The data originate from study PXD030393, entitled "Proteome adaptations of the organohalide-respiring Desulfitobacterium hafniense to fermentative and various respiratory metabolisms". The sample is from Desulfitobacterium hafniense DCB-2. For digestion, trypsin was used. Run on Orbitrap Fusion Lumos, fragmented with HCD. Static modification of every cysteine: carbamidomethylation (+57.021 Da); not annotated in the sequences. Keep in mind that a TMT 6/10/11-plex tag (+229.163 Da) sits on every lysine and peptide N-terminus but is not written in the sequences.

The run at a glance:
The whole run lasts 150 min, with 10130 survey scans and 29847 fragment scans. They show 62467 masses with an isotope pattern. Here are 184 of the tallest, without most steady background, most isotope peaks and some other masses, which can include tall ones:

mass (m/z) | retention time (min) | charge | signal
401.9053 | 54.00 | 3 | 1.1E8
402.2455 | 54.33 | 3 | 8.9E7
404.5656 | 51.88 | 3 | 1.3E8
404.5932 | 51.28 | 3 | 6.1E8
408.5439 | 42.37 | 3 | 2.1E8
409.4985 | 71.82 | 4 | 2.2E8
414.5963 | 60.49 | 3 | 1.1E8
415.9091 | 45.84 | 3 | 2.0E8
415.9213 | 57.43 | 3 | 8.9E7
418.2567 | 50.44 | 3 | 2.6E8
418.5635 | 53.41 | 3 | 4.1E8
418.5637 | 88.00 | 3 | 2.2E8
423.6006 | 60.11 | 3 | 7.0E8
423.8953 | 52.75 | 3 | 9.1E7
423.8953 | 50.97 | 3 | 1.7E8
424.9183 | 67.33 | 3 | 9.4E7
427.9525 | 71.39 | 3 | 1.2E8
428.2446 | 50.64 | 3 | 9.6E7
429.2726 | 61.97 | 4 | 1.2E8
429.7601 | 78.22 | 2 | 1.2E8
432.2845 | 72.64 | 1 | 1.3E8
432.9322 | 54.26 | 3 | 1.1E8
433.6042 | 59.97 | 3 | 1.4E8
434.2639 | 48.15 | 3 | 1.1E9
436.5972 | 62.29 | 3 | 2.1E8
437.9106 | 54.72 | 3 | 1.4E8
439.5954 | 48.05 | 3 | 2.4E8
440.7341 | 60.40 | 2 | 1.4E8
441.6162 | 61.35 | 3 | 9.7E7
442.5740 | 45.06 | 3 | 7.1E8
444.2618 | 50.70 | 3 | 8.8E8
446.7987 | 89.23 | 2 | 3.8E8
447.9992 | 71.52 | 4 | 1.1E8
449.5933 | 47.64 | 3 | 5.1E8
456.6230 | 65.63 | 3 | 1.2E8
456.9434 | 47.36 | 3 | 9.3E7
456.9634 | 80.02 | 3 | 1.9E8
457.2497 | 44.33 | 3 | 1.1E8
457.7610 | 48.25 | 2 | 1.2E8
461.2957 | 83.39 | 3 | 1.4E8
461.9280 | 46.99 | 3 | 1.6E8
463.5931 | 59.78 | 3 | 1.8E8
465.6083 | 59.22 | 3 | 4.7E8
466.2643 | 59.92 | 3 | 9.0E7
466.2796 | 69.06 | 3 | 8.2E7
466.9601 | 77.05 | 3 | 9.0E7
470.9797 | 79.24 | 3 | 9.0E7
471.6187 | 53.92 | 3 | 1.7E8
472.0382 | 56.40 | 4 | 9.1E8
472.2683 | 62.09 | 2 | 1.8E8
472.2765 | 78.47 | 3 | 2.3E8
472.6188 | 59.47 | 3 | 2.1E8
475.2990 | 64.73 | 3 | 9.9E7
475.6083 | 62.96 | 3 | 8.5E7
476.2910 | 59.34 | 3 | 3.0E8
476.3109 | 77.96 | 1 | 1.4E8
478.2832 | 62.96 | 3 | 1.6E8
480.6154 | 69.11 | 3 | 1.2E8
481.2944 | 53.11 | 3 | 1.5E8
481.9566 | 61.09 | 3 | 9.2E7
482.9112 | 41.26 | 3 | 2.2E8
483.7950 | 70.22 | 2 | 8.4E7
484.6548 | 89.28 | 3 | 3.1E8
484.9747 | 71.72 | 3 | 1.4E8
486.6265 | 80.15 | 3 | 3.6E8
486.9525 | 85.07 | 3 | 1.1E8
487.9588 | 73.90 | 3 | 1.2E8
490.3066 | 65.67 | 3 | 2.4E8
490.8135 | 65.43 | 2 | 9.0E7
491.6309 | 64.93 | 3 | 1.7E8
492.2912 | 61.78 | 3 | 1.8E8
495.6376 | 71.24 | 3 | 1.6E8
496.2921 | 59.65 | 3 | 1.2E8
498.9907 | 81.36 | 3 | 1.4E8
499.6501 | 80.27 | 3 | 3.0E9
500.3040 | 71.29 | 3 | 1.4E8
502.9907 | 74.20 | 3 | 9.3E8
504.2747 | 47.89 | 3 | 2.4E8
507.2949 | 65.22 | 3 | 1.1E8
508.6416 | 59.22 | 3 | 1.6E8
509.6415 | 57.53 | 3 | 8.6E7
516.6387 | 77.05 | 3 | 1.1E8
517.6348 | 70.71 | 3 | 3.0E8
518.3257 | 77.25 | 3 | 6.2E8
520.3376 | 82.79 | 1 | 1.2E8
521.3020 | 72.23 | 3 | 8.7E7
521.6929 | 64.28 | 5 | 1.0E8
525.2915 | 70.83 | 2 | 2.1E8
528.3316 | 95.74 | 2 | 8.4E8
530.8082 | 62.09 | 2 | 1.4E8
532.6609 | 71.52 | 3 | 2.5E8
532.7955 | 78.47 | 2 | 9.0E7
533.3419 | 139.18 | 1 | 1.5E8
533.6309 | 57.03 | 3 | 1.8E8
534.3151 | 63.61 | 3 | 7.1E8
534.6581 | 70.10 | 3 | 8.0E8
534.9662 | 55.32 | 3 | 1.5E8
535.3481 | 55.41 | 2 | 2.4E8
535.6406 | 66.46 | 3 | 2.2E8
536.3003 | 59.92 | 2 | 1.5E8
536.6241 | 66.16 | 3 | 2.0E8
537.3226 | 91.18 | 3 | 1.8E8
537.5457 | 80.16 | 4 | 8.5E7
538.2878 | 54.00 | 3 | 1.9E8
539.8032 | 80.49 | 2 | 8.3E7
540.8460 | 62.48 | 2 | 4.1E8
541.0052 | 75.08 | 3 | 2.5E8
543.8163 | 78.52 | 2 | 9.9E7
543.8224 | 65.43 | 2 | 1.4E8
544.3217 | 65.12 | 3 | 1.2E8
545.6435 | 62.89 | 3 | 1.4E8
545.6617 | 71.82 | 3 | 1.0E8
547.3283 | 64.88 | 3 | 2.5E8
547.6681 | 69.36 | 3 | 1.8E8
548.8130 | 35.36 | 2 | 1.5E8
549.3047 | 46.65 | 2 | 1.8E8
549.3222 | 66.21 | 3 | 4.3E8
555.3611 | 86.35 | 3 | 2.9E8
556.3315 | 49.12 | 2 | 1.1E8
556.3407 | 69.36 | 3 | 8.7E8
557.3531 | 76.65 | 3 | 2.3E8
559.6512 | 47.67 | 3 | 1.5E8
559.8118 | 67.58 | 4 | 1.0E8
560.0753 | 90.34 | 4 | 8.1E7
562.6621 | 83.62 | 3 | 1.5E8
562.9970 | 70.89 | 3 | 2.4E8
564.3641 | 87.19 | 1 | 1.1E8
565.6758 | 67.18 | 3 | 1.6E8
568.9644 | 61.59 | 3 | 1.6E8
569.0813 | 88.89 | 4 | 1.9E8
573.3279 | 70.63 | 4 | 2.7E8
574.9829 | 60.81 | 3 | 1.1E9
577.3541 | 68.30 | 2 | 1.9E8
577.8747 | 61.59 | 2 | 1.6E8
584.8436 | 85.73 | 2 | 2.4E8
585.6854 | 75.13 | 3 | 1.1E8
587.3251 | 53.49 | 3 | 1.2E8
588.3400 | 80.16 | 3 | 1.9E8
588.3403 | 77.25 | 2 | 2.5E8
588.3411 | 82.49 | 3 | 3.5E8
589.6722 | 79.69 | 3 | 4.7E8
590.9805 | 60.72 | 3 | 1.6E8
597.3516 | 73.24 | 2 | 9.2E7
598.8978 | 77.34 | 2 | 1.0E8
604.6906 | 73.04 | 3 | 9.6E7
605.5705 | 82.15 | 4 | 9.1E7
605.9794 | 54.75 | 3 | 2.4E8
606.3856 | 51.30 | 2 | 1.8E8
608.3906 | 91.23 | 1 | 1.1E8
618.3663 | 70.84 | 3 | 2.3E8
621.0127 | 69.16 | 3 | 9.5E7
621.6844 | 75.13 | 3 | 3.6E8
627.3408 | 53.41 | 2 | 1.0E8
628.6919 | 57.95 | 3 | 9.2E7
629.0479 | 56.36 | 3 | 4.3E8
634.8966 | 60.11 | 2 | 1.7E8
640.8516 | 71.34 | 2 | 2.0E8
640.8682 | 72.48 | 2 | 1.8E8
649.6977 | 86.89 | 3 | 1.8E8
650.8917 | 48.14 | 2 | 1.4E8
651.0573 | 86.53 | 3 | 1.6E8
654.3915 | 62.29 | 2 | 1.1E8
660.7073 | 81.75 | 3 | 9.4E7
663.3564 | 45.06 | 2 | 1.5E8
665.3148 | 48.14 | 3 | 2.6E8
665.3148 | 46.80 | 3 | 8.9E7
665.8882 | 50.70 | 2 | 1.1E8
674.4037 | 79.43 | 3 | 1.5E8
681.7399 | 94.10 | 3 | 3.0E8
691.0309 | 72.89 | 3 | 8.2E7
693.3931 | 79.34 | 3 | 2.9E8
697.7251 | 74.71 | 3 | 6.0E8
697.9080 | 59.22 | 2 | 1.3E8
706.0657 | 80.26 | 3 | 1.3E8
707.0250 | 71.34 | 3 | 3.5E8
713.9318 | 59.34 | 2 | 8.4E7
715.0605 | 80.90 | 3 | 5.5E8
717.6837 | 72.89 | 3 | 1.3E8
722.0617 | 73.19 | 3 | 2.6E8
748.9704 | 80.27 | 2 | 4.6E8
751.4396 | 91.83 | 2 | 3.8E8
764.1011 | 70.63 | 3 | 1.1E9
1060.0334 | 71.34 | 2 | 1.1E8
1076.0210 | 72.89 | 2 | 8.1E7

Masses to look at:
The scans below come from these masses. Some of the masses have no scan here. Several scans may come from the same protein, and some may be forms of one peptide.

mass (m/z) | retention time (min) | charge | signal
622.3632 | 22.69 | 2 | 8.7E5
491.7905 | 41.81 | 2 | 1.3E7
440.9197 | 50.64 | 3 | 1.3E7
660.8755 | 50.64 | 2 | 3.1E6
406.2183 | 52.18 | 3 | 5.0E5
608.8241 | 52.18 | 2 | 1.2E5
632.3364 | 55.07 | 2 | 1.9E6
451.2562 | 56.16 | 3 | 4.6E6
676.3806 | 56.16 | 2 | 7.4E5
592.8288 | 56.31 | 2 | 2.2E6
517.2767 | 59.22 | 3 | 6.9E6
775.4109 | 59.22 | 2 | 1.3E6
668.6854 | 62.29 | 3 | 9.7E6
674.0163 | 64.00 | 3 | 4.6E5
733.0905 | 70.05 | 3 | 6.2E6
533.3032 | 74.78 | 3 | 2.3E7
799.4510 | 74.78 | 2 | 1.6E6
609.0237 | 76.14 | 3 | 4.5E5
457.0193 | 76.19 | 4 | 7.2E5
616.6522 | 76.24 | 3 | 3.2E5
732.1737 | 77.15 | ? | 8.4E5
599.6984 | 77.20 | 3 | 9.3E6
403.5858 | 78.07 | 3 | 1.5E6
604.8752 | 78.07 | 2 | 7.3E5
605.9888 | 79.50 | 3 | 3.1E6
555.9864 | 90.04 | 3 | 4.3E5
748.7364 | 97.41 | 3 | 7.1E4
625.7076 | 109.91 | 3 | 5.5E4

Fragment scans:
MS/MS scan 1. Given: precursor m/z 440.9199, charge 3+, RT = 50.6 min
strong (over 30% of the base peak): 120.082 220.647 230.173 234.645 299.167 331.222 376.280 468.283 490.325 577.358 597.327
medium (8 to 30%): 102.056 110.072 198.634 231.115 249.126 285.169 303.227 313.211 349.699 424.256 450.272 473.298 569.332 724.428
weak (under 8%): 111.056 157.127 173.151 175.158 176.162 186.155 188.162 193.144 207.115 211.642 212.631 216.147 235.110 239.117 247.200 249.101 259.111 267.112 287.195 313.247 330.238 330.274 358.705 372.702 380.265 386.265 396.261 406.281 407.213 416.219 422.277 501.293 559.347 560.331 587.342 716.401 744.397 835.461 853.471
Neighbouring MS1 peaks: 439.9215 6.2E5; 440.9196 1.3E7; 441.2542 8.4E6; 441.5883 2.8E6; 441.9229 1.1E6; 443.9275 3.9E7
Fragment ions: y1 (376.280), y2 (490.325), y3 (577.358), y4 (724.428), y5 (853.471), b1 (331.222), b2 (468.283), b2^2 (234.645), b3 (597.327), b3^2 (299.167), b4 (744.397), b4^2 (372.702), b5^2 (416.219), y2-NH3 (473.298), y3-H2O (559.347), y3-NH3 (560.331), y5-H2O (835.461), b2-H2O (450.272), b5-H2O^2 (407.213), a1 (303.227), a3 (569.332), a4 (716.401), internal FS-CO (207.115), internal FS (235.110), internal HE-CO (239.117), internal HE-H2O (249.101), internal HE (267.112), Imm-E (102.056), Imm-H (110.072), Imm-F (120.082), tag ion (230.173)
Assignment: THEFSNK
Estimated confidence: firm, 99%
Other possibilities: none in contention

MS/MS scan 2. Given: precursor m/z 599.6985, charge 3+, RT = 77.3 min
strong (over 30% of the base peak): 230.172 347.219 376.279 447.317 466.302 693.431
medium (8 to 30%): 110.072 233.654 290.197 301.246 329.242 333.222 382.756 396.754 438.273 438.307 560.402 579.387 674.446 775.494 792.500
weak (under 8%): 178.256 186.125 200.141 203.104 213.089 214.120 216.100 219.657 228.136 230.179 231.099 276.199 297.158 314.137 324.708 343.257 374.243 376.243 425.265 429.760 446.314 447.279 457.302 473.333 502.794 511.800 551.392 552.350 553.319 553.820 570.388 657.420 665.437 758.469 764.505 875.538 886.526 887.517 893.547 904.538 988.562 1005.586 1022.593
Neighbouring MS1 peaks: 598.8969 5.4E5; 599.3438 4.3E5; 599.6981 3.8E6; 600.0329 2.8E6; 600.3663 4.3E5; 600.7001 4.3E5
Fragment ions: y1 (376.279), y2 (447.317), y3 (560.402), y4 (674.446), y5 (775.494), y6 (904.538), y7 (1005.586), b1 (329.242), b2 (466.302), b2^2 (233.654), b3 (579.387), b3^2 (290.197), b4 (693.431), b4^2 (347.219), b5 (792.500), b5^2 (396.754), b6 (893.547), b6^2 (447.279), b7 (1022.593), b7^2 (511.800), y4-NH3 (657.420), y5-NH3 (758.469), y6-H2O (886.526), y6-NH3 (887.517), y7-NH3 (988.562), b6-H2O (875.538), b6-H2O^2 (438.273), b7-H2O^2 (502.794), b8-H2O^2 (553.319), a1 (301.246), a2 (438.307), a3 (551.392), a4 (665.437), a5 (764.505), internal NV-CO (186.125), internal IN-CO (200.141), internal TE-CO (203.104), internal TE-H2O (213.089), internal NV (214.120), internal TN (216.100), internal IN (228.136), internal TE (231.099), Imm-H (110.072), tag ion (230.172), b8-H2O^2 isotope (553.820)
Assignment: VHINVTETNIAK
Estimated confidence: firm, 99%
Other possibilities: none in contention

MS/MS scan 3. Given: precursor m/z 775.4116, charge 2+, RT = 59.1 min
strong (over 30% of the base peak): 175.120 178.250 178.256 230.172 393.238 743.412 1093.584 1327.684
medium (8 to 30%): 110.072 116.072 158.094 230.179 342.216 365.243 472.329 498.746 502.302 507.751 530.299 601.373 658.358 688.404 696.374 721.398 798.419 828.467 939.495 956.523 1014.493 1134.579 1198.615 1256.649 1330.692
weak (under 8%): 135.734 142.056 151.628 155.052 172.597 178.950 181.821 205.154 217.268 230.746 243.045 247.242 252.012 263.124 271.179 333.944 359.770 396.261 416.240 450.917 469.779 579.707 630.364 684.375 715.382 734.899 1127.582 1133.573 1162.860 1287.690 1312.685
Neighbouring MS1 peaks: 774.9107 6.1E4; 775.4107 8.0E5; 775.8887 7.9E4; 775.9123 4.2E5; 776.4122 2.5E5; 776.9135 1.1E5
Fragment ions: y1 (175.120), y4 (472.329), y5 (601.373), y6 (688.404), b1 (393.238), b2 (530.299), b3 (658.358), b4 (715.382), y1-NH3 (158.094), y2-NH3 (271.179), y3-NH3 (342.216), y8-CH4SO (828.467), y9-CH4SO (956.523), y10-CH4SO (1093.584), b5-CH4SO (798.419), b7-CH4SO (1014.493), b8-CH4SO (1127.582), b9-CH4SO (1198.615), a1 (365.243), a2 (502.302), a3 (630.364), p-CH4SO^2 (743.412), Imm-H (110.072), tag ion (230.172)
Assignment: YHQGM(ox)SEIALR
Estimated confidence: firm, 99%
Other possibilities: none in contention

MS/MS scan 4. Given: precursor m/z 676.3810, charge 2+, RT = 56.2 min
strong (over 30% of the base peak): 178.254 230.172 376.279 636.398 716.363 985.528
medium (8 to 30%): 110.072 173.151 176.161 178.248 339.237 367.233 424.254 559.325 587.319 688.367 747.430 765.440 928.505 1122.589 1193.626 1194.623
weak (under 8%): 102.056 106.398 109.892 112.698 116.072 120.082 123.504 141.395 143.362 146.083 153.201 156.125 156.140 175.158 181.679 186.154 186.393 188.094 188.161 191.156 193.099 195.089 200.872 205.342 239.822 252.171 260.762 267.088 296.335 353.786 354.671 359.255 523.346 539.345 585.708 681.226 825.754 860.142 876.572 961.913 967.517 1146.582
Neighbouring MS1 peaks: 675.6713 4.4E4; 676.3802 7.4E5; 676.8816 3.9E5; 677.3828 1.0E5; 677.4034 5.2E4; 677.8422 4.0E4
Fragment ions: y1 (376.279), y2 (539.345), y3 (636.398), y4 (765.440), y5 (928.505), y6 (985.528), b1 (367.233), b2 (424.254), b3 (587.319), b4 (716.363), y1-NH3 (359.255), y4-H2O (747.430), y6-H2O (967.517), a1 (339.237), a3 (559.325), a4 (688.367), Imm-E (102.056), Imm-H (110.072), tag ion (230.172)
Assignment: HGYEPYK
Estimated confidence: firm, 99%
Other possibilities: none in contention

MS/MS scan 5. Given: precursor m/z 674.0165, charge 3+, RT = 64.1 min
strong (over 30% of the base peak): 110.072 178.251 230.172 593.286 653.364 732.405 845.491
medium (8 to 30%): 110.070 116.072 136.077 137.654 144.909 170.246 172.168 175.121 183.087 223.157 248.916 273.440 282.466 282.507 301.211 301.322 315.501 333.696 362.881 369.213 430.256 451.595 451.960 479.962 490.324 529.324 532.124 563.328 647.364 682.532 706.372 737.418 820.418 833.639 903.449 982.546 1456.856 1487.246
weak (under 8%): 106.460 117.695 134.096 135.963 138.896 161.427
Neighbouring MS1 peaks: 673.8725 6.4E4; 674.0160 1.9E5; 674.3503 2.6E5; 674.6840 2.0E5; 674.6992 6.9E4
Fragment ions: y1 (175.121), y6 (732.405), y7 (845.491), y8 (982.546), b1 (301.211), b2 (430.256), b3 (593.286), b4 (706.372), b5 (820.418), b6-CH4SO (903.449), Imm-H (110.072), tag ion (230.172)
Assignment: AEM(diox)INM(ox)AHISQTQIR
Estimated confidence: good, 90%
Other possibilities: none in contention

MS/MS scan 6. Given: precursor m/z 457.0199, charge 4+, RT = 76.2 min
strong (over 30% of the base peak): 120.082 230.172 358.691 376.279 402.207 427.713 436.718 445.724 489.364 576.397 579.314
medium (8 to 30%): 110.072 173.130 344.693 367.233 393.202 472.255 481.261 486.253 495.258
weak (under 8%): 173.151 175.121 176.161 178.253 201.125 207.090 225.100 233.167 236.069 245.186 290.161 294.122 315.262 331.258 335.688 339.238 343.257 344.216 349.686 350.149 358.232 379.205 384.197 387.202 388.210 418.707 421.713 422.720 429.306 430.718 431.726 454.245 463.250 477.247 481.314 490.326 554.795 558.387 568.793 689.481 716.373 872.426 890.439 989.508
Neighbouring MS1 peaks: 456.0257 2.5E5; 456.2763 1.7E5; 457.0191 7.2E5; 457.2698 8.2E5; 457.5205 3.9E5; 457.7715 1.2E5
Fragment ions: y1 (376.279), y2 (489.364), y2^2 (245.186), y3 (576.397), y4 (689.481), b1 (367.233), b3 (579.314), b3^2 (290.161), b4 (716.373), b4^2 (358.691), b5^2 (402.207), b6 (890.439), b6^2 (445.724), b7 (989.508), b7^2 (495.258), b8^2 (568.793), y3-H2O (558.387), b4-H2O^2 (349.686), b5-H2O^2 (393.202), b6-H2O (872.426), b6-H2O^2 (436.718), b7-H2O^2 (486.253), a1 (339.238), internal IS-CO (173.130), internal IS (201.125), internal HS-H2O (207.090), internal HS (225.100), internal PDH (350.149), Imm-H (110.072), Imm-F (120.082), tag ion (230.172)
Assignment: HPDHSSVFISLK
Estimated confidence: firm, 99%
Other possibilities: none in contention

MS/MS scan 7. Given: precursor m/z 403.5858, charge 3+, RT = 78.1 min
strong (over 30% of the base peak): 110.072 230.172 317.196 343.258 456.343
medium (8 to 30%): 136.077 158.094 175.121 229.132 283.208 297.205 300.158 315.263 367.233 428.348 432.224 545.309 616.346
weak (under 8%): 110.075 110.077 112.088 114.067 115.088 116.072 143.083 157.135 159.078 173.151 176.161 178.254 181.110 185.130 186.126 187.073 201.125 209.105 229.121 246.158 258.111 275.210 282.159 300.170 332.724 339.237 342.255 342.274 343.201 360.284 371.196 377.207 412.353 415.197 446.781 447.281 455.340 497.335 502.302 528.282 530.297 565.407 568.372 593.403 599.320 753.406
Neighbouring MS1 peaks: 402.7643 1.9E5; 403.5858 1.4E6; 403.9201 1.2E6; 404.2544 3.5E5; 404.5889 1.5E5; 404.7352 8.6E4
Fragment ions: y1 (175.121), y2 (246.158), y3 (317.196), y4 (432.224), y5 (545.309), y6 (616.346), y7 (753.406), y7^2 (377.207), b1 (343.258), b2 (456.343), b3 (593.403), b3^2 (297.205), b4^2 (332.724), b6^2 (446.781), y1-NH3 (158.094), y2-NH3 (229.132), y3-NH3 (300.170), y4-NH3 (415.197), y5-NH3 (528.282), y6-NH3 (599.320), a1 (315.263), a2 (428.348), a3 (565.407), internal AA-CO (115.088), internal AA (143.083), internal AL-CO (157.135), internal DA-CO (159.078), internal HA-CO (181.110), internal AL (185.130), internal DA (187.073), internal LD-CO (201.125), internal HA (209.105), internal LD (229.121), internal DAA (258.111), internal ALD (300.158), internal ALDA (371.196), Imm-H (110.072), Imm-R-NH3 (112.088), tag ion (230.172), b6^2 isotope (447.281)
Assignment: LLHALDAAR
Estimated confidence: firm, 99%
Other possibilities: none in contention

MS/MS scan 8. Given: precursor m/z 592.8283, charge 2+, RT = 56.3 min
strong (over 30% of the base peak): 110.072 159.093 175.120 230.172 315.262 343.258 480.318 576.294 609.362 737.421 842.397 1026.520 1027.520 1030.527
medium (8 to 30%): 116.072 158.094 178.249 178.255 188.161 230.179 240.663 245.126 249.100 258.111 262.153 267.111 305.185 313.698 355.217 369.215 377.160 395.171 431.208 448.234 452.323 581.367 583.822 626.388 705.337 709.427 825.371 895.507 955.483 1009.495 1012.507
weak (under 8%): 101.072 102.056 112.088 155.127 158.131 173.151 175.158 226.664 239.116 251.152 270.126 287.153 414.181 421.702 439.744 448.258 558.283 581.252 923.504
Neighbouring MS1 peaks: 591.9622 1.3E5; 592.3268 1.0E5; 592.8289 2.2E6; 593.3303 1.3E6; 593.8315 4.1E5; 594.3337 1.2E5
Fragment ions: y1 (175.120), y2 (262.153), y3 (448.234), y4 (576.294), y5 (705.337), y6 (842.397), y6^2 (421.702), b1 (343.258), b2 (480.318), b3 (609.362), b4 (737.421), b4^2 (369.215), b5 (923.504), y1-NH3 (158.094), y2-NH3 (245.126), y3-NH3 (431.208), y4-H2O (558.283), y6-NH3 (825.371), a1 (315.262), a2 (452.323), a3 (581.367), a4 (709.427), a5 (895.507), p-H2O^2 (583.822), internal HE-CO (239.116), internal HE-H2O (249.100), internal EQ (258.111), internal HE (267.111), internal HEQ-H2O (377.160), internal HEQ (395.171), internal HEQW (581.252), Imm-Q (101.072), Imm-E (102.056), Imm-H (110.072), Imm-R-NH3 (112.088), Imm-W (159.093), tag ion (230.172)
Assignment: LHEQWSR
Estimated confidence: firm, 99%
Other possibilities: none in contention

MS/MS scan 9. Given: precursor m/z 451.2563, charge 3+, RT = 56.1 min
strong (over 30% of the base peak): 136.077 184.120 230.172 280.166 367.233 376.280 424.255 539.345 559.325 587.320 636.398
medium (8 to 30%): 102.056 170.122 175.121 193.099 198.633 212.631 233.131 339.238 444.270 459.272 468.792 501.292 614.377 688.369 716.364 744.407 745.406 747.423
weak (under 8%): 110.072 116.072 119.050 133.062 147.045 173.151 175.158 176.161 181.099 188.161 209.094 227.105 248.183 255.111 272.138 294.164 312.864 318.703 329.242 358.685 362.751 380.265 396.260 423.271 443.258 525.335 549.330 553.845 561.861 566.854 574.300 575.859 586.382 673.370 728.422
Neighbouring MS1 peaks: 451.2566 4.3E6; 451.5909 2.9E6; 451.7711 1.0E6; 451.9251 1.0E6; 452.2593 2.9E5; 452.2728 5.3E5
The same neutral mass as scan 4, at another charge and at about the same time. Shared peaks include scan 4's b1, b2, b3, b4, y1, y2 and y3.
Fragment ions: y1 (376.280), y2 (539.345), y3 (636.398), y3^2 (318.703), b1 (367.233), b1^2 (184.120), b2 (424.255), b2^2 (212.631), b3 (587.320), b3^2 (294.164), b4 (716.364), b4^2 (358.685), a1 (339.238), a2 (396.260), a3 (559.325), a4 (688.369), internal EP-H2O (209.094), internal EP (227.105), Imm-E (102.056), Imm-H (110.072), Imm-Y (136.077), tag ion (230.172)
Assignment: HGYEPYK
Estimated confidence: good, 95%
Other possibilities: none in contention

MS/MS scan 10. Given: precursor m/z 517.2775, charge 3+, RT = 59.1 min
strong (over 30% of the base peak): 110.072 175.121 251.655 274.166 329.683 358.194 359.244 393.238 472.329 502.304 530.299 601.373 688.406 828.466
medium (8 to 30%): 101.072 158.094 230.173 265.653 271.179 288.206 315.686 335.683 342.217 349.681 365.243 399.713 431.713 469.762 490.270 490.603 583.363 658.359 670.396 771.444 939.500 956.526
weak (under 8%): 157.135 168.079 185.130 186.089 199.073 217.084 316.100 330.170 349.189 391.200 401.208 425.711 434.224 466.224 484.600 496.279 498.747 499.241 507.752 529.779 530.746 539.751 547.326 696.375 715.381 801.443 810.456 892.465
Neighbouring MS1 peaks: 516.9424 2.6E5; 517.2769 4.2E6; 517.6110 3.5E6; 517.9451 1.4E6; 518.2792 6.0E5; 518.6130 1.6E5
The same neutral mass as scan 3, at another charge and at about the same time. The peaks in common include scan 3's b1, b2, b3, b4, y1, y4, y5 and y6.
Fragment ions: y1 (175.121), y2 (288.206), y3 (359.244), y4 (472.329), y5 (601.373), y6 (688.406), y8 (892.465), b1 (393.238), b2 (530.299), b2^2 (265.653), b3 (658.359), b3^2 (329.683), b4 (715.381), b4^2 (358.194), b5^2 (431.713), b7^2 (539.751), y1-NH3 (158.094), y2-NH3 (271.179), y3-NH3 (342.217), y5-H2O (583.363), y6-H2O (670.396), y7-CH4SO (771.444), y8-CH4SO (828.466), y9-CH4SO (956.526), b4-H2O^2 (349.189), b4-NH3^2 (349.681), b6-H2O^2 (466.224), b7-H2O^2 (530.746), a1 (365.243), a2 (502.304), internal IA-CO (157.135), internal IA (185.130), internal QG (186.089), internal SE-H2O (199.073), internal SE (217.084), internal SEI (330.170), internal SEIA (401.208), Imm-Q (101.072), Imm-H (110.072), tag ion (230.173)
Assignment: YHQGM(ox)SEIALR
Estimated confidence: firm, 99%
Other possibilities: none in contention

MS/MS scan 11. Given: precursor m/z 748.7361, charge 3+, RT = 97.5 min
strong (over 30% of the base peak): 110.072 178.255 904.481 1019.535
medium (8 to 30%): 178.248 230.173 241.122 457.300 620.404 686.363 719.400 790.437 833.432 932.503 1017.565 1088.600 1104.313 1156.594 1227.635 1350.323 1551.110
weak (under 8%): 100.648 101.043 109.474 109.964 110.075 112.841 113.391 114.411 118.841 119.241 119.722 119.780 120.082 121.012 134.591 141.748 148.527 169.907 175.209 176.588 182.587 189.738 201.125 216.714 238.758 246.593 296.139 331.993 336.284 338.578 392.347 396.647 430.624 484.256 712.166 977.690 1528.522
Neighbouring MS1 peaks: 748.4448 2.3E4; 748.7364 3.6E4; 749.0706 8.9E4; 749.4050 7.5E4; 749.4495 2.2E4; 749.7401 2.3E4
Fragment ions: y6 (686.363), y7 (833.432), y8 (932.503), y9 (1019.535), y10 (1156.594), y11 (1227.635), b3 (457.300), b5 (719.400), b6 (790.437), b7 (904.481), b8 (1017.565), b9 (1088.600), y4-NH3 (484.256), internal AHS (296.139), Imm-H (110.072), Imm-F (120.082), tag ion (230.173)
Assignment: GGLFDANLAHSVFANPQTR
Estimated confidence: firm, 99%
Other possibilities: none in contention

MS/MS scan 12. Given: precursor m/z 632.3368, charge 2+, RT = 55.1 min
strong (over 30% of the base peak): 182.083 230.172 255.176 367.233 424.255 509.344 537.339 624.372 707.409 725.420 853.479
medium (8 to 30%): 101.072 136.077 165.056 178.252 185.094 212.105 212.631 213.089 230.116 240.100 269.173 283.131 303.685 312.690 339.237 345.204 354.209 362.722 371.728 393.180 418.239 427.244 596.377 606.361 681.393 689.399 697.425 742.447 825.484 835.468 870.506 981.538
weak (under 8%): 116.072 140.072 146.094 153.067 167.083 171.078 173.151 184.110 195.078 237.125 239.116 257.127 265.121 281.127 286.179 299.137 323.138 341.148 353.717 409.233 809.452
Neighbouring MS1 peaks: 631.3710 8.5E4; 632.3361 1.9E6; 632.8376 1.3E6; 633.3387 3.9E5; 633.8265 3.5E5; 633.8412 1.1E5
Fragment ions: y1 (182.083), y2 (283.131), b1 (367.233), b2 (424.255), b3 (537.339), b4 (624.372), b4^2 (312.690), b5 (725.420), b6 (853.479), b6^2 (427.244), b7 (981.538), y2-H2O (265.121), y3-H2O (393.180), b4-H2O (606.361), b4-H2O^2 (303.685), b5-H2O (707.409), b5-H2O^2 (354.209), b6-H2O (835.468), b6-H2O^2 (418.239), a1 (339.237), a3 (509.344), a4 (596.377), a5 (697.425), a6 (825.484), internal TQ-H2O (212.105), internal TQ (230.116), internal QQ (257.127), Imm-Q (101.072), Imm-Y (136.077), tag ion (230.172)
Assignment: HGLSTQQTY
Estimated confidence: firm, 99%
Other possibilities: none in contention

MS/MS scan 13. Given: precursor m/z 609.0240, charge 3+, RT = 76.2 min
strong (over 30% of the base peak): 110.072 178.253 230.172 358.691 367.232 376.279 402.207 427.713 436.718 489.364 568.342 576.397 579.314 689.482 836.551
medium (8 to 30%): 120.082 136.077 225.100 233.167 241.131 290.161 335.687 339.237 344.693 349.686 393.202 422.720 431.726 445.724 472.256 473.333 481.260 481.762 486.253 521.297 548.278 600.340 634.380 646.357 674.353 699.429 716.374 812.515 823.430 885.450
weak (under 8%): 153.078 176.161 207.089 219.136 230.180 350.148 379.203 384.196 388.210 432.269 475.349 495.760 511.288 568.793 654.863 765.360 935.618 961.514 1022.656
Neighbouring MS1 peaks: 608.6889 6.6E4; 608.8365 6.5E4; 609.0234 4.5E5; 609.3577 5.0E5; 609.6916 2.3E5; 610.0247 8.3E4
Same neutral mass as scan 6, in a different charge state and at about the same time. Recurring here: that scan's b4^2, b5^2, b6^2, b8^2, y1, y2, y3 and y4.
Fragment ions: y1 (376.279), y2 (489.364), y3 (576.397), y4 (689.482), y5 (836.551), y6 (935.618), y7 (1022.656), b1 (367.232), b3 (579.314), b3^2 (290.161), b4 (716.374), b4^2 (358.691), b5^2 (402.207), b6^2 (445.724), b8^2 (568.793), b4-H2O^2 (349.686), b5-H2O^2 (393.202), b6-H2O^2 (436.718), b7-H2O^2 (486.253), a1 (339.237), internal HS-H2O (207.089), internal HS (225.100), internal PDH (350.148), Imm-H (110.072), Imm-F (120.082), tag ion (230.172)
Assignment: HPDHSSVFISLK
Estimated confidence: firm, 99%
Other possibilities: none in contention

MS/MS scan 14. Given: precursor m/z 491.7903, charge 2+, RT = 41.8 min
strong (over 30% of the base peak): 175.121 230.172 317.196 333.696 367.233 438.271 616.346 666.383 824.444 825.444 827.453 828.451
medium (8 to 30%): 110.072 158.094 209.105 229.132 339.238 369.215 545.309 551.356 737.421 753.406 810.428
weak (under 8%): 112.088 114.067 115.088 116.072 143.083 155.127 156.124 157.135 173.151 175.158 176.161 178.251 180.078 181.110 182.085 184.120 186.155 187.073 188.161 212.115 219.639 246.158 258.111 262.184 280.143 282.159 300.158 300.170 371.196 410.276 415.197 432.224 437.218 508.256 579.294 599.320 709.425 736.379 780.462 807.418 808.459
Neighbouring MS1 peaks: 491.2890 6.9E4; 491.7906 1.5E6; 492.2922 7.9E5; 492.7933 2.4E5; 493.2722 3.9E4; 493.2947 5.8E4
Against scan 7, the neutral mass is about 226.17 Da lighter. Shared peaks include scan 7's y1, y2, y3, y4, y5 and y6. Moved by the same mass, divided by the ion's charge: scan 7's b3 to 367.233 (b1 here), b6^2 to 333.696 (b4^2 here).
Fragment ions: y1 (175.121), y2 (246.158), y3 (317.196), y4 (432.224), y5 (545.309), y6 (616.346), b1 (367.233), b2 (438.271), b3 (551.356), b4 (666.383), b4^2 (333.696), b5 (737.421), b5^2 (369.215), b6 (808.459), y1-NH3 (158.094), y2-NH3 (229.132), y3-NH3 (300.170), y4-NH3 (415.197), y6-NH3 (599.320), a1 (339.238), a2 (410.276), a5 (709.425), a6 (780.462), internal AA-CO (115.088), internal AA (143.083), internal DA (187.073), internal DAA (258.111), internal ALD (300.158), internal ALDA (371.196), Imm-H (110.072), Imm-R-NH3 (112.088), tag ion (230.172)
Assignment: HALDAAR
Estimated confidence: firm, 99%
Other possibilities: none in contention

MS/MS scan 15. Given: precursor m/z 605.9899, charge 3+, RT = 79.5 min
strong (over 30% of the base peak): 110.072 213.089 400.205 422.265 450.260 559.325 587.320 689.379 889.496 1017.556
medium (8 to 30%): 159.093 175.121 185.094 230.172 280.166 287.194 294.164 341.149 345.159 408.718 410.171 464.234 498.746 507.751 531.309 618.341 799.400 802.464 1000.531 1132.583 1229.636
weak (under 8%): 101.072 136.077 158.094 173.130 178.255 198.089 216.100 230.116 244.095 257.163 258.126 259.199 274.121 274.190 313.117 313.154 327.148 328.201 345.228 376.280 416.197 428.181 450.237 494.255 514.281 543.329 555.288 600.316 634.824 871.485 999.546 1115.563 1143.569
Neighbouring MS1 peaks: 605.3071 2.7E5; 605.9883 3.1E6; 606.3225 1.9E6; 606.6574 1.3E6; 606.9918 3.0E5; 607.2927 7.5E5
Fragment ions: y1 (175.121), y2 (274.190), y3 (345.228), y4 (531.309), y5 (618.341), y6 (689.379), y7 (802.464), y8 (889.496), y9 (1017.556), y10 (1132.583), y11 (1229.636), b1 (287.194), b2 (450.260), b3 (587.320), b3^2 (294.164), b5 (799.400), b5^2 (400.205), b6^2 (464.234), b7^2 (507.751), y1-NH3 (158.094), y2-NH3 (257.163), y3-NH3 (328.201), y4-NH3 (514.281), y8-H2O (871.485), y9-H2O (999.546), y9-NH3 (1000.531), y10-NH3 (1115.563), b7-H2O^2 (498.746), b8-H2O^2 (555.288), a1 (259.199), a2 (422.265), a3 (559.325), p-NH3^3 (600.316), internal PD-CO (185.094), internal QS-H2O (198.089), internal PD (213.089), internal QS (216.100), internal DQ (244.095), internal WA (258.126), internal SW (274.121), internal ASW-H2O (327.148), internal PDQ (341.149), internal ASW (345.159), internal ASWA (416.197), internal PDQS (428.181), Imm-Q (101.072), Imm-H (110.072), Imm-Y (136.077), Imm-W (159.093), tag ion (230.172)
Assignment: GYHPDQSIASWAVR
Estimated confidence: firm, 99%
Other possibilities: none in contention

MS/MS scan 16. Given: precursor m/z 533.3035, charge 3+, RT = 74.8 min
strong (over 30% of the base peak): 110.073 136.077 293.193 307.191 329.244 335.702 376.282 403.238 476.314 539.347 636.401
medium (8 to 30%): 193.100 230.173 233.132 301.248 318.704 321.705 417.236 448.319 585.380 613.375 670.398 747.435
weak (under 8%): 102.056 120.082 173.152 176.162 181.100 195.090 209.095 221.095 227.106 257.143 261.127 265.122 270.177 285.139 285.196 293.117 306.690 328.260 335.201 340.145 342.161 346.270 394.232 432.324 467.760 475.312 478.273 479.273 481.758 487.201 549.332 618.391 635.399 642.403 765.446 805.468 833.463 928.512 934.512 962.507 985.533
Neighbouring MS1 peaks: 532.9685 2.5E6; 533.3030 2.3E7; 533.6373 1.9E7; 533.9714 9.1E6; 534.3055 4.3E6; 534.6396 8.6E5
Relative to scan 4, this peptide measures about 246.14 Da heavier. Recurring here: scan 4's y1, y2, y3, y4, y5 and y6. Moved by the same mass: scan 4's b1 to 613.375 (b3 here), b2 to 670.398 (b4 here), b3 to 833.463 (b5 here), b4 to 962.507 (b6 here).
Fragment ions: y1 (376.282), y2 (539.347), y2^2 (270.177), y3 (636.401), y3^2 (318.704), y4 (765.446), y5 (928.512), y6 (985.533), b1 (329.244), b2 (476.314), b3 (613.375), b3^2 (307.191), b4 (670.398), b4^2 (335.702), b5 (833.463), b5^2 (417.236), b6 (962.507), b6^2 (481.758), y3-H2O (618.391), y4-H2O (747.435), a1 (301.248), a2 (448.319), a3 (585.380), a4 (642.403), a5 (805.468), a6 (934.512), internal GY-CO (193.100), internal HG (195.090), internal EP-H2O (209.095), internal GY (221.095), internal EP (227.106), internal PY-CO (233.132), internal FH-CO (257.143), internal PY (261.127), internal YE-CO (265.122), internal FH (285.139), internal YE (293.117), internal FHG (342.161), internal HGYE (487.201), Imm-E (102.056), Imm-H (110.073), Imm-F (120.082), Imm-Y (136.077), tag ion (230.173)
Assignment: VFHGYEPYK
Estimated confidence: firm, 99%
Other possibilities: none in contention

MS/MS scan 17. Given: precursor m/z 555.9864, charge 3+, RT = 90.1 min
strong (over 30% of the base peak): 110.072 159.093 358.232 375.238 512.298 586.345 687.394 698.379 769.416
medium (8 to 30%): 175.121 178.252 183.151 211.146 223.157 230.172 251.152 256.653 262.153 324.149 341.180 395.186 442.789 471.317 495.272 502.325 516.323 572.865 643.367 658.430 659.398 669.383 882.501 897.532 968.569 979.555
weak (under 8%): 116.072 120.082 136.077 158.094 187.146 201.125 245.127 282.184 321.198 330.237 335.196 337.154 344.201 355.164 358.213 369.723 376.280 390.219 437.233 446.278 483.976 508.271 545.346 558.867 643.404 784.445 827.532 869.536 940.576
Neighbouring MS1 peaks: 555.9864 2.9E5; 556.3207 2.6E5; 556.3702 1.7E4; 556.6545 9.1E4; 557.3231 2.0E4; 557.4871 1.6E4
Fragment ions: y1 (175.121), y2 (262.153), y3 (375.238), y4 (512.298), y4^2 (256.653), y5 (698.379), y6 (769.416), y7 (882.501), y8 (979.555), b1 (358.232), b2 (471.317), b3 (586.345), b4 (687.394), b5 (784.445), b6 (897.532), b7 (968.569), y1-NH3 (158.094), y2-NH3 (245.127), y3-NH3 (358.213), y4-NH3 (495.272), y5-NH3^2 (341.180), b4-H2O (669.383), a1 (330.237), a4 (659.398), a6 (869.536), a7 (940.576), internal PL-CO (183.151), internal LS (201.125), internal PL (211.146), internal HL-CO (223.157), internal HL (251.152), internal PLA (282.184), internal WH (324.149), internal AWH (395.186), internal WHL (437.233), internal LAWH (508.271), Imm-H (110.072), Imm-W (159.093), tag ion (230.172)
Assignment: QLDTPLAWHLSR
Estimated confidence: firm, 99%
Other possibilities: none in contention

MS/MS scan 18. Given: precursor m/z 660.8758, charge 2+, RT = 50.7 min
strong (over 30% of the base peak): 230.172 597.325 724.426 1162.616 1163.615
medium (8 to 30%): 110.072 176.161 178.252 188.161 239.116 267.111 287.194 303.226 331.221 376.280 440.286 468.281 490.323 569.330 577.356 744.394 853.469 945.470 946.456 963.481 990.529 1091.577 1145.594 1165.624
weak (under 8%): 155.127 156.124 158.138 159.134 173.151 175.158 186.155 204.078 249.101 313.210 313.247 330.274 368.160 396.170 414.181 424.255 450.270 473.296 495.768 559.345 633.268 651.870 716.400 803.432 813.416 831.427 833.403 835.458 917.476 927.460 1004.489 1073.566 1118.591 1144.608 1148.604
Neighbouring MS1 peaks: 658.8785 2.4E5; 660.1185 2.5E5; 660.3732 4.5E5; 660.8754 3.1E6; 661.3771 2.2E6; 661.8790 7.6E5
The same neutral mass as scan 1, at another charge and at about the same time. The peaks in common include scan 1's b2, b3, b4, y1, y2, y3, y4 and y5.
Fragment ions: y1 (376.280), y2 (490.323), y3 (577.356), y4 (724.426), y5 (853.469), y6 (990.529), y6^2 (495.768), b1 (331.221), b2 (468.281), b3 (597.325), b4 (744.394), b5 (831.427), b6 (945.470), y2-NH3 (473.296), y3-H2O (559.345), y5-H2O (835.458), b2-H2O (450.270), b5-H2O (813.416), b6-H2O (927.460), a1 (303.226), a2 (440.286), a3 (569.330), a4 (716.400), a5 (803.432), a6 (917.476), p-H2O^2 (651.870), internal HE-CO (239.116), internal HE-H2O (249.101), internal HE (267.111), internal HEF-H2O (396.170), internal HEF (414.181), Imm-H (110.072), tag ion (230.172)
Assignment: THEFSNK
Estimated confidence: firm, 99%
Other possibilities: none in contention

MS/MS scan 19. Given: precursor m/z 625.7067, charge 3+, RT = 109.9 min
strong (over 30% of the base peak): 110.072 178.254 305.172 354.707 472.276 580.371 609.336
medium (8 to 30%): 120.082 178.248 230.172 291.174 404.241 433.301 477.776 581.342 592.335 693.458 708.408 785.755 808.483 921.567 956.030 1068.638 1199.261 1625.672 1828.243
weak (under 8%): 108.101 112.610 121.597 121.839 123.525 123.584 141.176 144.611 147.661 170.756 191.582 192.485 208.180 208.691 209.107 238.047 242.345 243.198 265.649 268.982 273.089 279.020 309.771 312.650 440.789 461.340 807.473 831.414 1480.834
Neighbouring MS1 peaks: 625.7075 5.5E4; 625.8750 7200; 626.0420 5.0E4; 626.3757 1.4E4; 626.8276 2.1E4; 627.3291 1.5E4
Fragment ions: y2 (433.301), y3 (580.371), y4 (693.458), y5 (808.483), y6 (921.567), y7 (1068.638), b3 (472.276), b4 (609.336), b4^2 (305.172), b5 (708.408), b5^2 (354.707), b6 (807.473), b6^2 (404.241), b7^2 (477.776), a4 (581.342), internal AH (209.107), Imm-H (110.072), Imm-F (120.082), tag ion (230.172)
Assignment: NGAHVVFLDIFGK
Estimated confidence: firm, 99%
Other possibilities: none in contention

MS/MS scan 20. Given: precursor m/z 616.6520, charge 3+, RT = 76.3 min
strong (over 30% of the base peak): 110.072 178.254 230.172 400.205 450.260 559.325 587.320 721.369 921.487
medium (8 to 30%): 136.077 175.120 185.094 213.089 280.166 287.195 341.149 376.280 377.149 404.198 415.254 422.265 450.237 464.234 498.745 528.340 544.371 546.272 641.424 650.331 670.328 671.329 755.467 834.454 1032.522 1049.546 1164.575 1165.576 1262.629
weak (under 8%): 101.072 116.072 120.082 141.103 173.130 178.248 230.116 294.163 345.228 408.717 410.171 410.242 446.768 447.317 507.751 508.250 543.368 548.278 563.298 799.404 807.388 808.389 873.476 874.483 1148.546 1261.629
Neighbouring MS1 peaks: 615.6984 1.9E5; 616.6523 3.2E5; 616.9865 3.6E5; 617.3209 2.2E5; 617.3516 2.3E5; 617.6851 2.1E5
Compared with scan 15, the neutral mass is about 31.99 Da heavier. Shared peaks include scan 15's b3, b3^2, b5, b5^2, b6^2, b7^2, y1 and y3. Shifted by that mass: that scan's y4 to 563.298, y5 to 650.331, y6 to 721.369, y7 to 834.454, y8 to 921.487.
Fragment ions: y1 (175.120), y3 (345.228), y4 (563.298), y5 (650.331), y6 (721.369), y7 (834.454), y8 (921.487), y9 (1049.546), y10 (1164.575), y11 (1261.629), b1 (287.195), b2 (450.260), b3 (587.320), b3^2 (294.163), b5 (799.404), b5^2 (400.205), b6^2 (464.234), b7^2 (507.751), y4-NH3 (546.272), y9-NH3 (1032.522), b7-H2O^2 (498.745), a2 (422.265), a3 (559.325), internal PD-CO (185.094), internal PD (213.089), internal PDQ (341.149), internal ASW(diox) (377.149), Imm-Q (101.072), Imm-H (110.072), Imm-Y (136.077), tag ion (230.172), y10 isotope (1165.576), y11 isotope (1262.629)
Assignment: GYHPDQSIASW(diox)AVR
Estimated confidence: good, 90%
Other possibilities: none in contention

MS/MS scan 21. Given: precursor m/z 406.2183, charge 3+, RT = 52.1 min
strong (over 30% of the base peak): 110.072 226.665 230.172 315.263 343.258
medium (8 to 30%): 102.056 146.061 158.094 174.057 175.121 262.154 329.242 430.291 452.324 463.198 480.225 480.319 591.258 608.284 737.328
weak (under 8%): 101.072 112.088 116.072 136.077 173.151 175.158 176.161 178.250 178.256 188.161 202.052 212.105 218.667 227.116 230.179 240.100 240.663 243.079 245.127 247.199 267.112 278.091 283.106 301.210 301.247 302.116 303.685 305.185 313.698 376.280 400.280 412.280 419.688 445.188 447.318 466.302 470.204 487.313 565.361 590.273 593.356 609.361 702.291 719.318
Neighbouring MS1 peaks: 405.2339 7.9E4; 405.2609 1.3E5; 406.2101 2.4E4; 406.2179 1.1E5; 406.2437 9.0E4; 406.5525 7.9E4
Compared with scan 8, this peptide measures about 31.99 Da heavier. Recurring here: that scan's b1, b2, b3, y1 and y2. Shifted by that mass: that scan's y3 to 480.225, y4 to 608.284, y5 to 737.328.
Fragment ions: y1 (175.121), y2 (262.154), y3 (480.225), y4 (608.284), y5 (737.328), b1 (343.258), b2 (480.319), b2^2 (240.663), b3 (609.361), b3^2 (305.185), y1-NH3 (158.094), y2-NH3 (245.127), y3-NH3 (463.198), y4-H2O (590.273), y4-NH3 (591.258), y5-H2O (719.318), a1 (315.263), a2 (452.324), internal HE (267.112), Imm-Q (101.072), Imm-E (102.056), Imm-H (110.072), Imm-R-NH3 (112.088), tag ion (230.172)
Assignment: LHEQW(diox)SR
Estimated confidence: good, 90%
Other possibilities: none in contention

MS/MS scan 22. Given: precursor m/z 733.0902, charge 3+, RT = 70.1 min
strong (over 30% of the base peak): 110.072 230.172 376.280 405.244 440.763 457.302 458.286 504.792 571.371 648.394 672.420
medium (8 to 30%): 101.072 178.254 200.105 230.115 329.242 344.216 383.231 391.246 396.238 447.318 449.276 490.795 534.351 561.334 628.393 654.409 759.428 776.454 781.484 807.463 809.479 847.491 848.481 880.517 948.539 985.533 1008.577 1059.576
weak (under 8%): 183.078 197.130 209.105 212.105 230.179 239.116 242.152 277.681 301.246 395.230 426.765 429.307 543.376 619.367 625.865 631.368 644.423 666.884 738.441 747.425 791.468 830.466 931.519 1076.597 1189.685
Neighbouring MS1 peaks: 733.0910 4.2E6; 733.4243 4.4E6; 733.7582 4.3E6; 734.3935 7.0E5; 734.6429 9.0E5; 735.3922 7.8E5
Fragment ions: y1 (376.280), y2 (447.318), y3 (534.351), y4 (648.394), y5 (776.454), y6 (847.491), y7 (948.539), y8 (1076.597), y9 (1189.685), b1 (329.242), b2 (458.286), b3 (571.371), b4 (672.420), b5 (809.479), b5^2 (405.244), b6 (880.517), b6^2 (440.763), b7 (1008.577), b7^2 (504.792), b8^2 (561.334), y2-H2O (429.307), y4-NH3 (631.368), y5-NH3 (759.428), y6-NH3 (830.466), y7-NH3 (931.519), y8-NH3 (1059.576), b4-H2O (654.409), b5-H2O (791.468), b5-H2O^2 (396.238), b10-H2O^2 (666.884), a1 (301.246), a3 (543.376), a4 (644.423), a5 (781.484), internal AQ (200.105), internal HA (209.105), internal QT-H2O (212.105), internal QT (230.115), internal TH (239.116), internal QL (242.152), Imm-Q (101.072), Imm-H (110.072), tag ion (230.172)
Assignment: VEITHAQLQTAQNSAK
Estimated confidence: firm, 99%
Other possibilities: none in contention

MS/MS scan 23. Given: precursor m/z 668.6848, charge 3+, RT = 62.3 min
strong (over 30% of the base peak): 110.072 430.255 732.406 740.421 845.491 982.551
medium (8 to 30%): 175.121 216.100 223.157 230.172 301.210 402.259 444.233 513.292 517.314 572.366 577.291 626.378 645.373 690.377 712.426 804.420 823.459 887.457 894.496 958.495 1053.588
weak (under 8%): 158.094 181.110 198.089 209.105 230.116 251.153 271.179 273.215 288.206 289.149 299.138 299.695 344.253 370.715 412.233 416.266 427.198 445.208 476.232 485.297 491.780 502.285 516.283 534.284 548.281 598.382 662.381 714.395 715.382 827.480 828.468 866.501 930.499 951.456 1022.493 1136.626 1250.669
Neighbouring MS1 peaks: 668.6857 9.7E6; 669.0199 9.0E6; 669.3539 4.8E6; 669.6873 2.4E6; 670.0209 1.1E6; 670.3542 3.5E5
Against scan 5, this peptide measures about 16.00 Da lighter. Shared peaks include scan 5's b1, b2, y1, y6, y7 and y8. Moved by the same mass: scan 5's b3 to 577.291, b4 to 690.377, b5 to 804.420.
Fragment ions: y1 (175.121), y2 (288.206), y3 (416.266), y4 (517.314), y5 (645.373), y6 (732.406), y7 (845.491), y8 (982.551), y8^2 (491.780), y9 (1053.588), b1 (301.210), b2 (430.255), b3 (577.291), b4 (690.377), b5 (804.420), b6 (951.456), b7 (1022.493), y1-NH3 (158.094), y2-NH3 (271.179), y6-H2O (714.395), y6-NH3 (715.382), y7-H2O (827.480), y7-NH3 (828.468), y10-CH4SO (1136.626), y11-CH4SO (1250.669), b3-CH4SO (513.292), b4-CH4SO (626.378), b5-CH4SO (740.421), b6-CH4SO (887.457), b7-CH4SO (958.495), a1 (273.215), a2 (402.259), a4 (662.381), internal AH-CO (181.110), internal SQ-H2O (198.089), internal AH (209.105), internal SQ (216.100), internal HI-CO (223.157), internal QT (230.116), internal HI (251.153), internal SQTQ (445.208), Imm-H (110.072), tag ion (230.172)
Assignment: AEM(ox)INM(ox)AHISQTQIR
Estimated confidence: firm, 99%
Other possibilities: none in contention

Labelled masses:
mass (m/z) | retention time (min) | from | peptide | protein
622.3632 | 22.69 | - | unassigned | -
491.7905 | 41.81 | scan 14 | HALDAAR | Aldo/keto reductase (B8FVA5)
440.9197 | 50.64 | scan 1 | THEFSNK | histidine kinase (B8G182)
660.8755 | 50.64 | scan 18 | THEFSNK | histidine kinase (B8G182)
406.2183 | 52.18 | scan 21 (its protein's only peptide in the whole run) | LHEQW(diox)SR | VUT family protein (B8G1I5) (rests on one peptide)
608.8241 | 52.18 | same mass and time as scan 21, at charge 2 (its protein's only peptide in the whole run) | LHEQW(diox)SR | VUT family protein (B8G1I5) (rests on one peptide)
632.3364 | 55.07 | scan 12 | HGLSTQQTY | Aldo/keto reductase (B8FVA5)
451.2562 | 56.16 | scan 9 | HGYEPYK | bipA
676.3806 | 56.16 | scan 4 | HGYEPYK | bipA
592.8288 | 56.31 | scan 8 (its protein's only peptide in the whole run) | LHEQWSR | VUT family protein (B8G1I5) (rests on one peptide)
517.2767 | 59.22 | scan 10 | YHQGM(ox)SEIALR | Aldo/keto reductase (B8FVA5)
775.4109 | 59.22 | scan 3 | YHQGM(ox)SEIALR | Aldo/keto reductase (B8FVA5)
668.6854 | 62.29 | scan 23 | AEM(ox)INM(ox)AHISQTQIR | bipA
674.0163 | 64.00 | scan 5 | AEM(diox)INM(ox)AHISQTQIR | bipA
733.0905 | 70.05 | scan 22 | VEITHAQLQTAQNSAK | Secretion protein HlyD family protein (B8FRD8)
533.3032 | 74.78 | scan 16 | VFHGYEPYK | bipA
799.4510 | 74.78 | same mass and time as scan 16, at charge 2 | VFHGYEPYK | bipA
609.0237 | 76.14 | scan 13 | HPDHSSVFISLK | histidine kinase (B8G182)
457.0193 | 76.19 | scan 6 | HPDHSSVFISLK | histidine kinase (B8G182)
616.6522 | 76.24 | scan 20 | GYHPDQSIASW(diox)AVR | Aldo/keto reductase (B8FVA5)
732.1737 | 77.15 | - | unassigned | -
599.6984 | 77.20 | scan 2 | VHINVTETNIAK | Secretion protein HlyD family protein (B8FRD8)
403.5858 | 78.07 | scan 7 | LLHALDAAR | Aldo/keto reductase (B8FVA5)
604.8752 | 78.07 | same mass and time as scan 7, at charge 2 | LLHALDAAR | Aldo/keto reductase (B8FVA5)
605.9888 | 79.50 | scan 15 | GYHPDQSIASWAVR | Aldo/keto reductase (B8FVA5)
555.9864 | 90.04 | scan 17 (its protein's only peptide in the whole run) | QLDTPLAWHLSR | Radical SAM domain protein (B8FW95) (rests on one peptide)
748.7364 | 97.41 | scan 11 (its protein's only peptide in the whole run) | GGLFDANLAHSVFANPQTR | Glycoside hydrolase family 18 (B8FY36) (rests on one peptide)
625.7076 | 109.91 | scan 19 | NGAHVVFLDIFGK | histidine kinase (B8G182)

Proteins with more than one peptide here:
- Scans 1, 6, 13, 18 and 19: 3 peptides of histidine kinase (Dhaf_1240, B8G182). These scans cover residues 84-96, 334-340 and 438-449 of its 541 residues.
- Scans 2 and 22: 2 peptides of Secretion protein HlyD family protein (Dhaf_2016, B8FRD8). These scans cover residues 366-381 and 446-457 of its 517 residues.
- Scans 3, 7, 10, 12, 14, 15 and 20: 5 peptides of Aldo/keto reductase (Dhaf_2587, B8FVA5). These scans cover residues 48-58, 107-115, 218-231 and 317-325 of its 368 residues.
- Scans 4, 5, 9, 16 and 23: 3 peptides of Large ribosomal subunit assembly factor BipA (bipA, B8FWE0). These scans cover residues 425-439 and 469-477 of its 610 residues.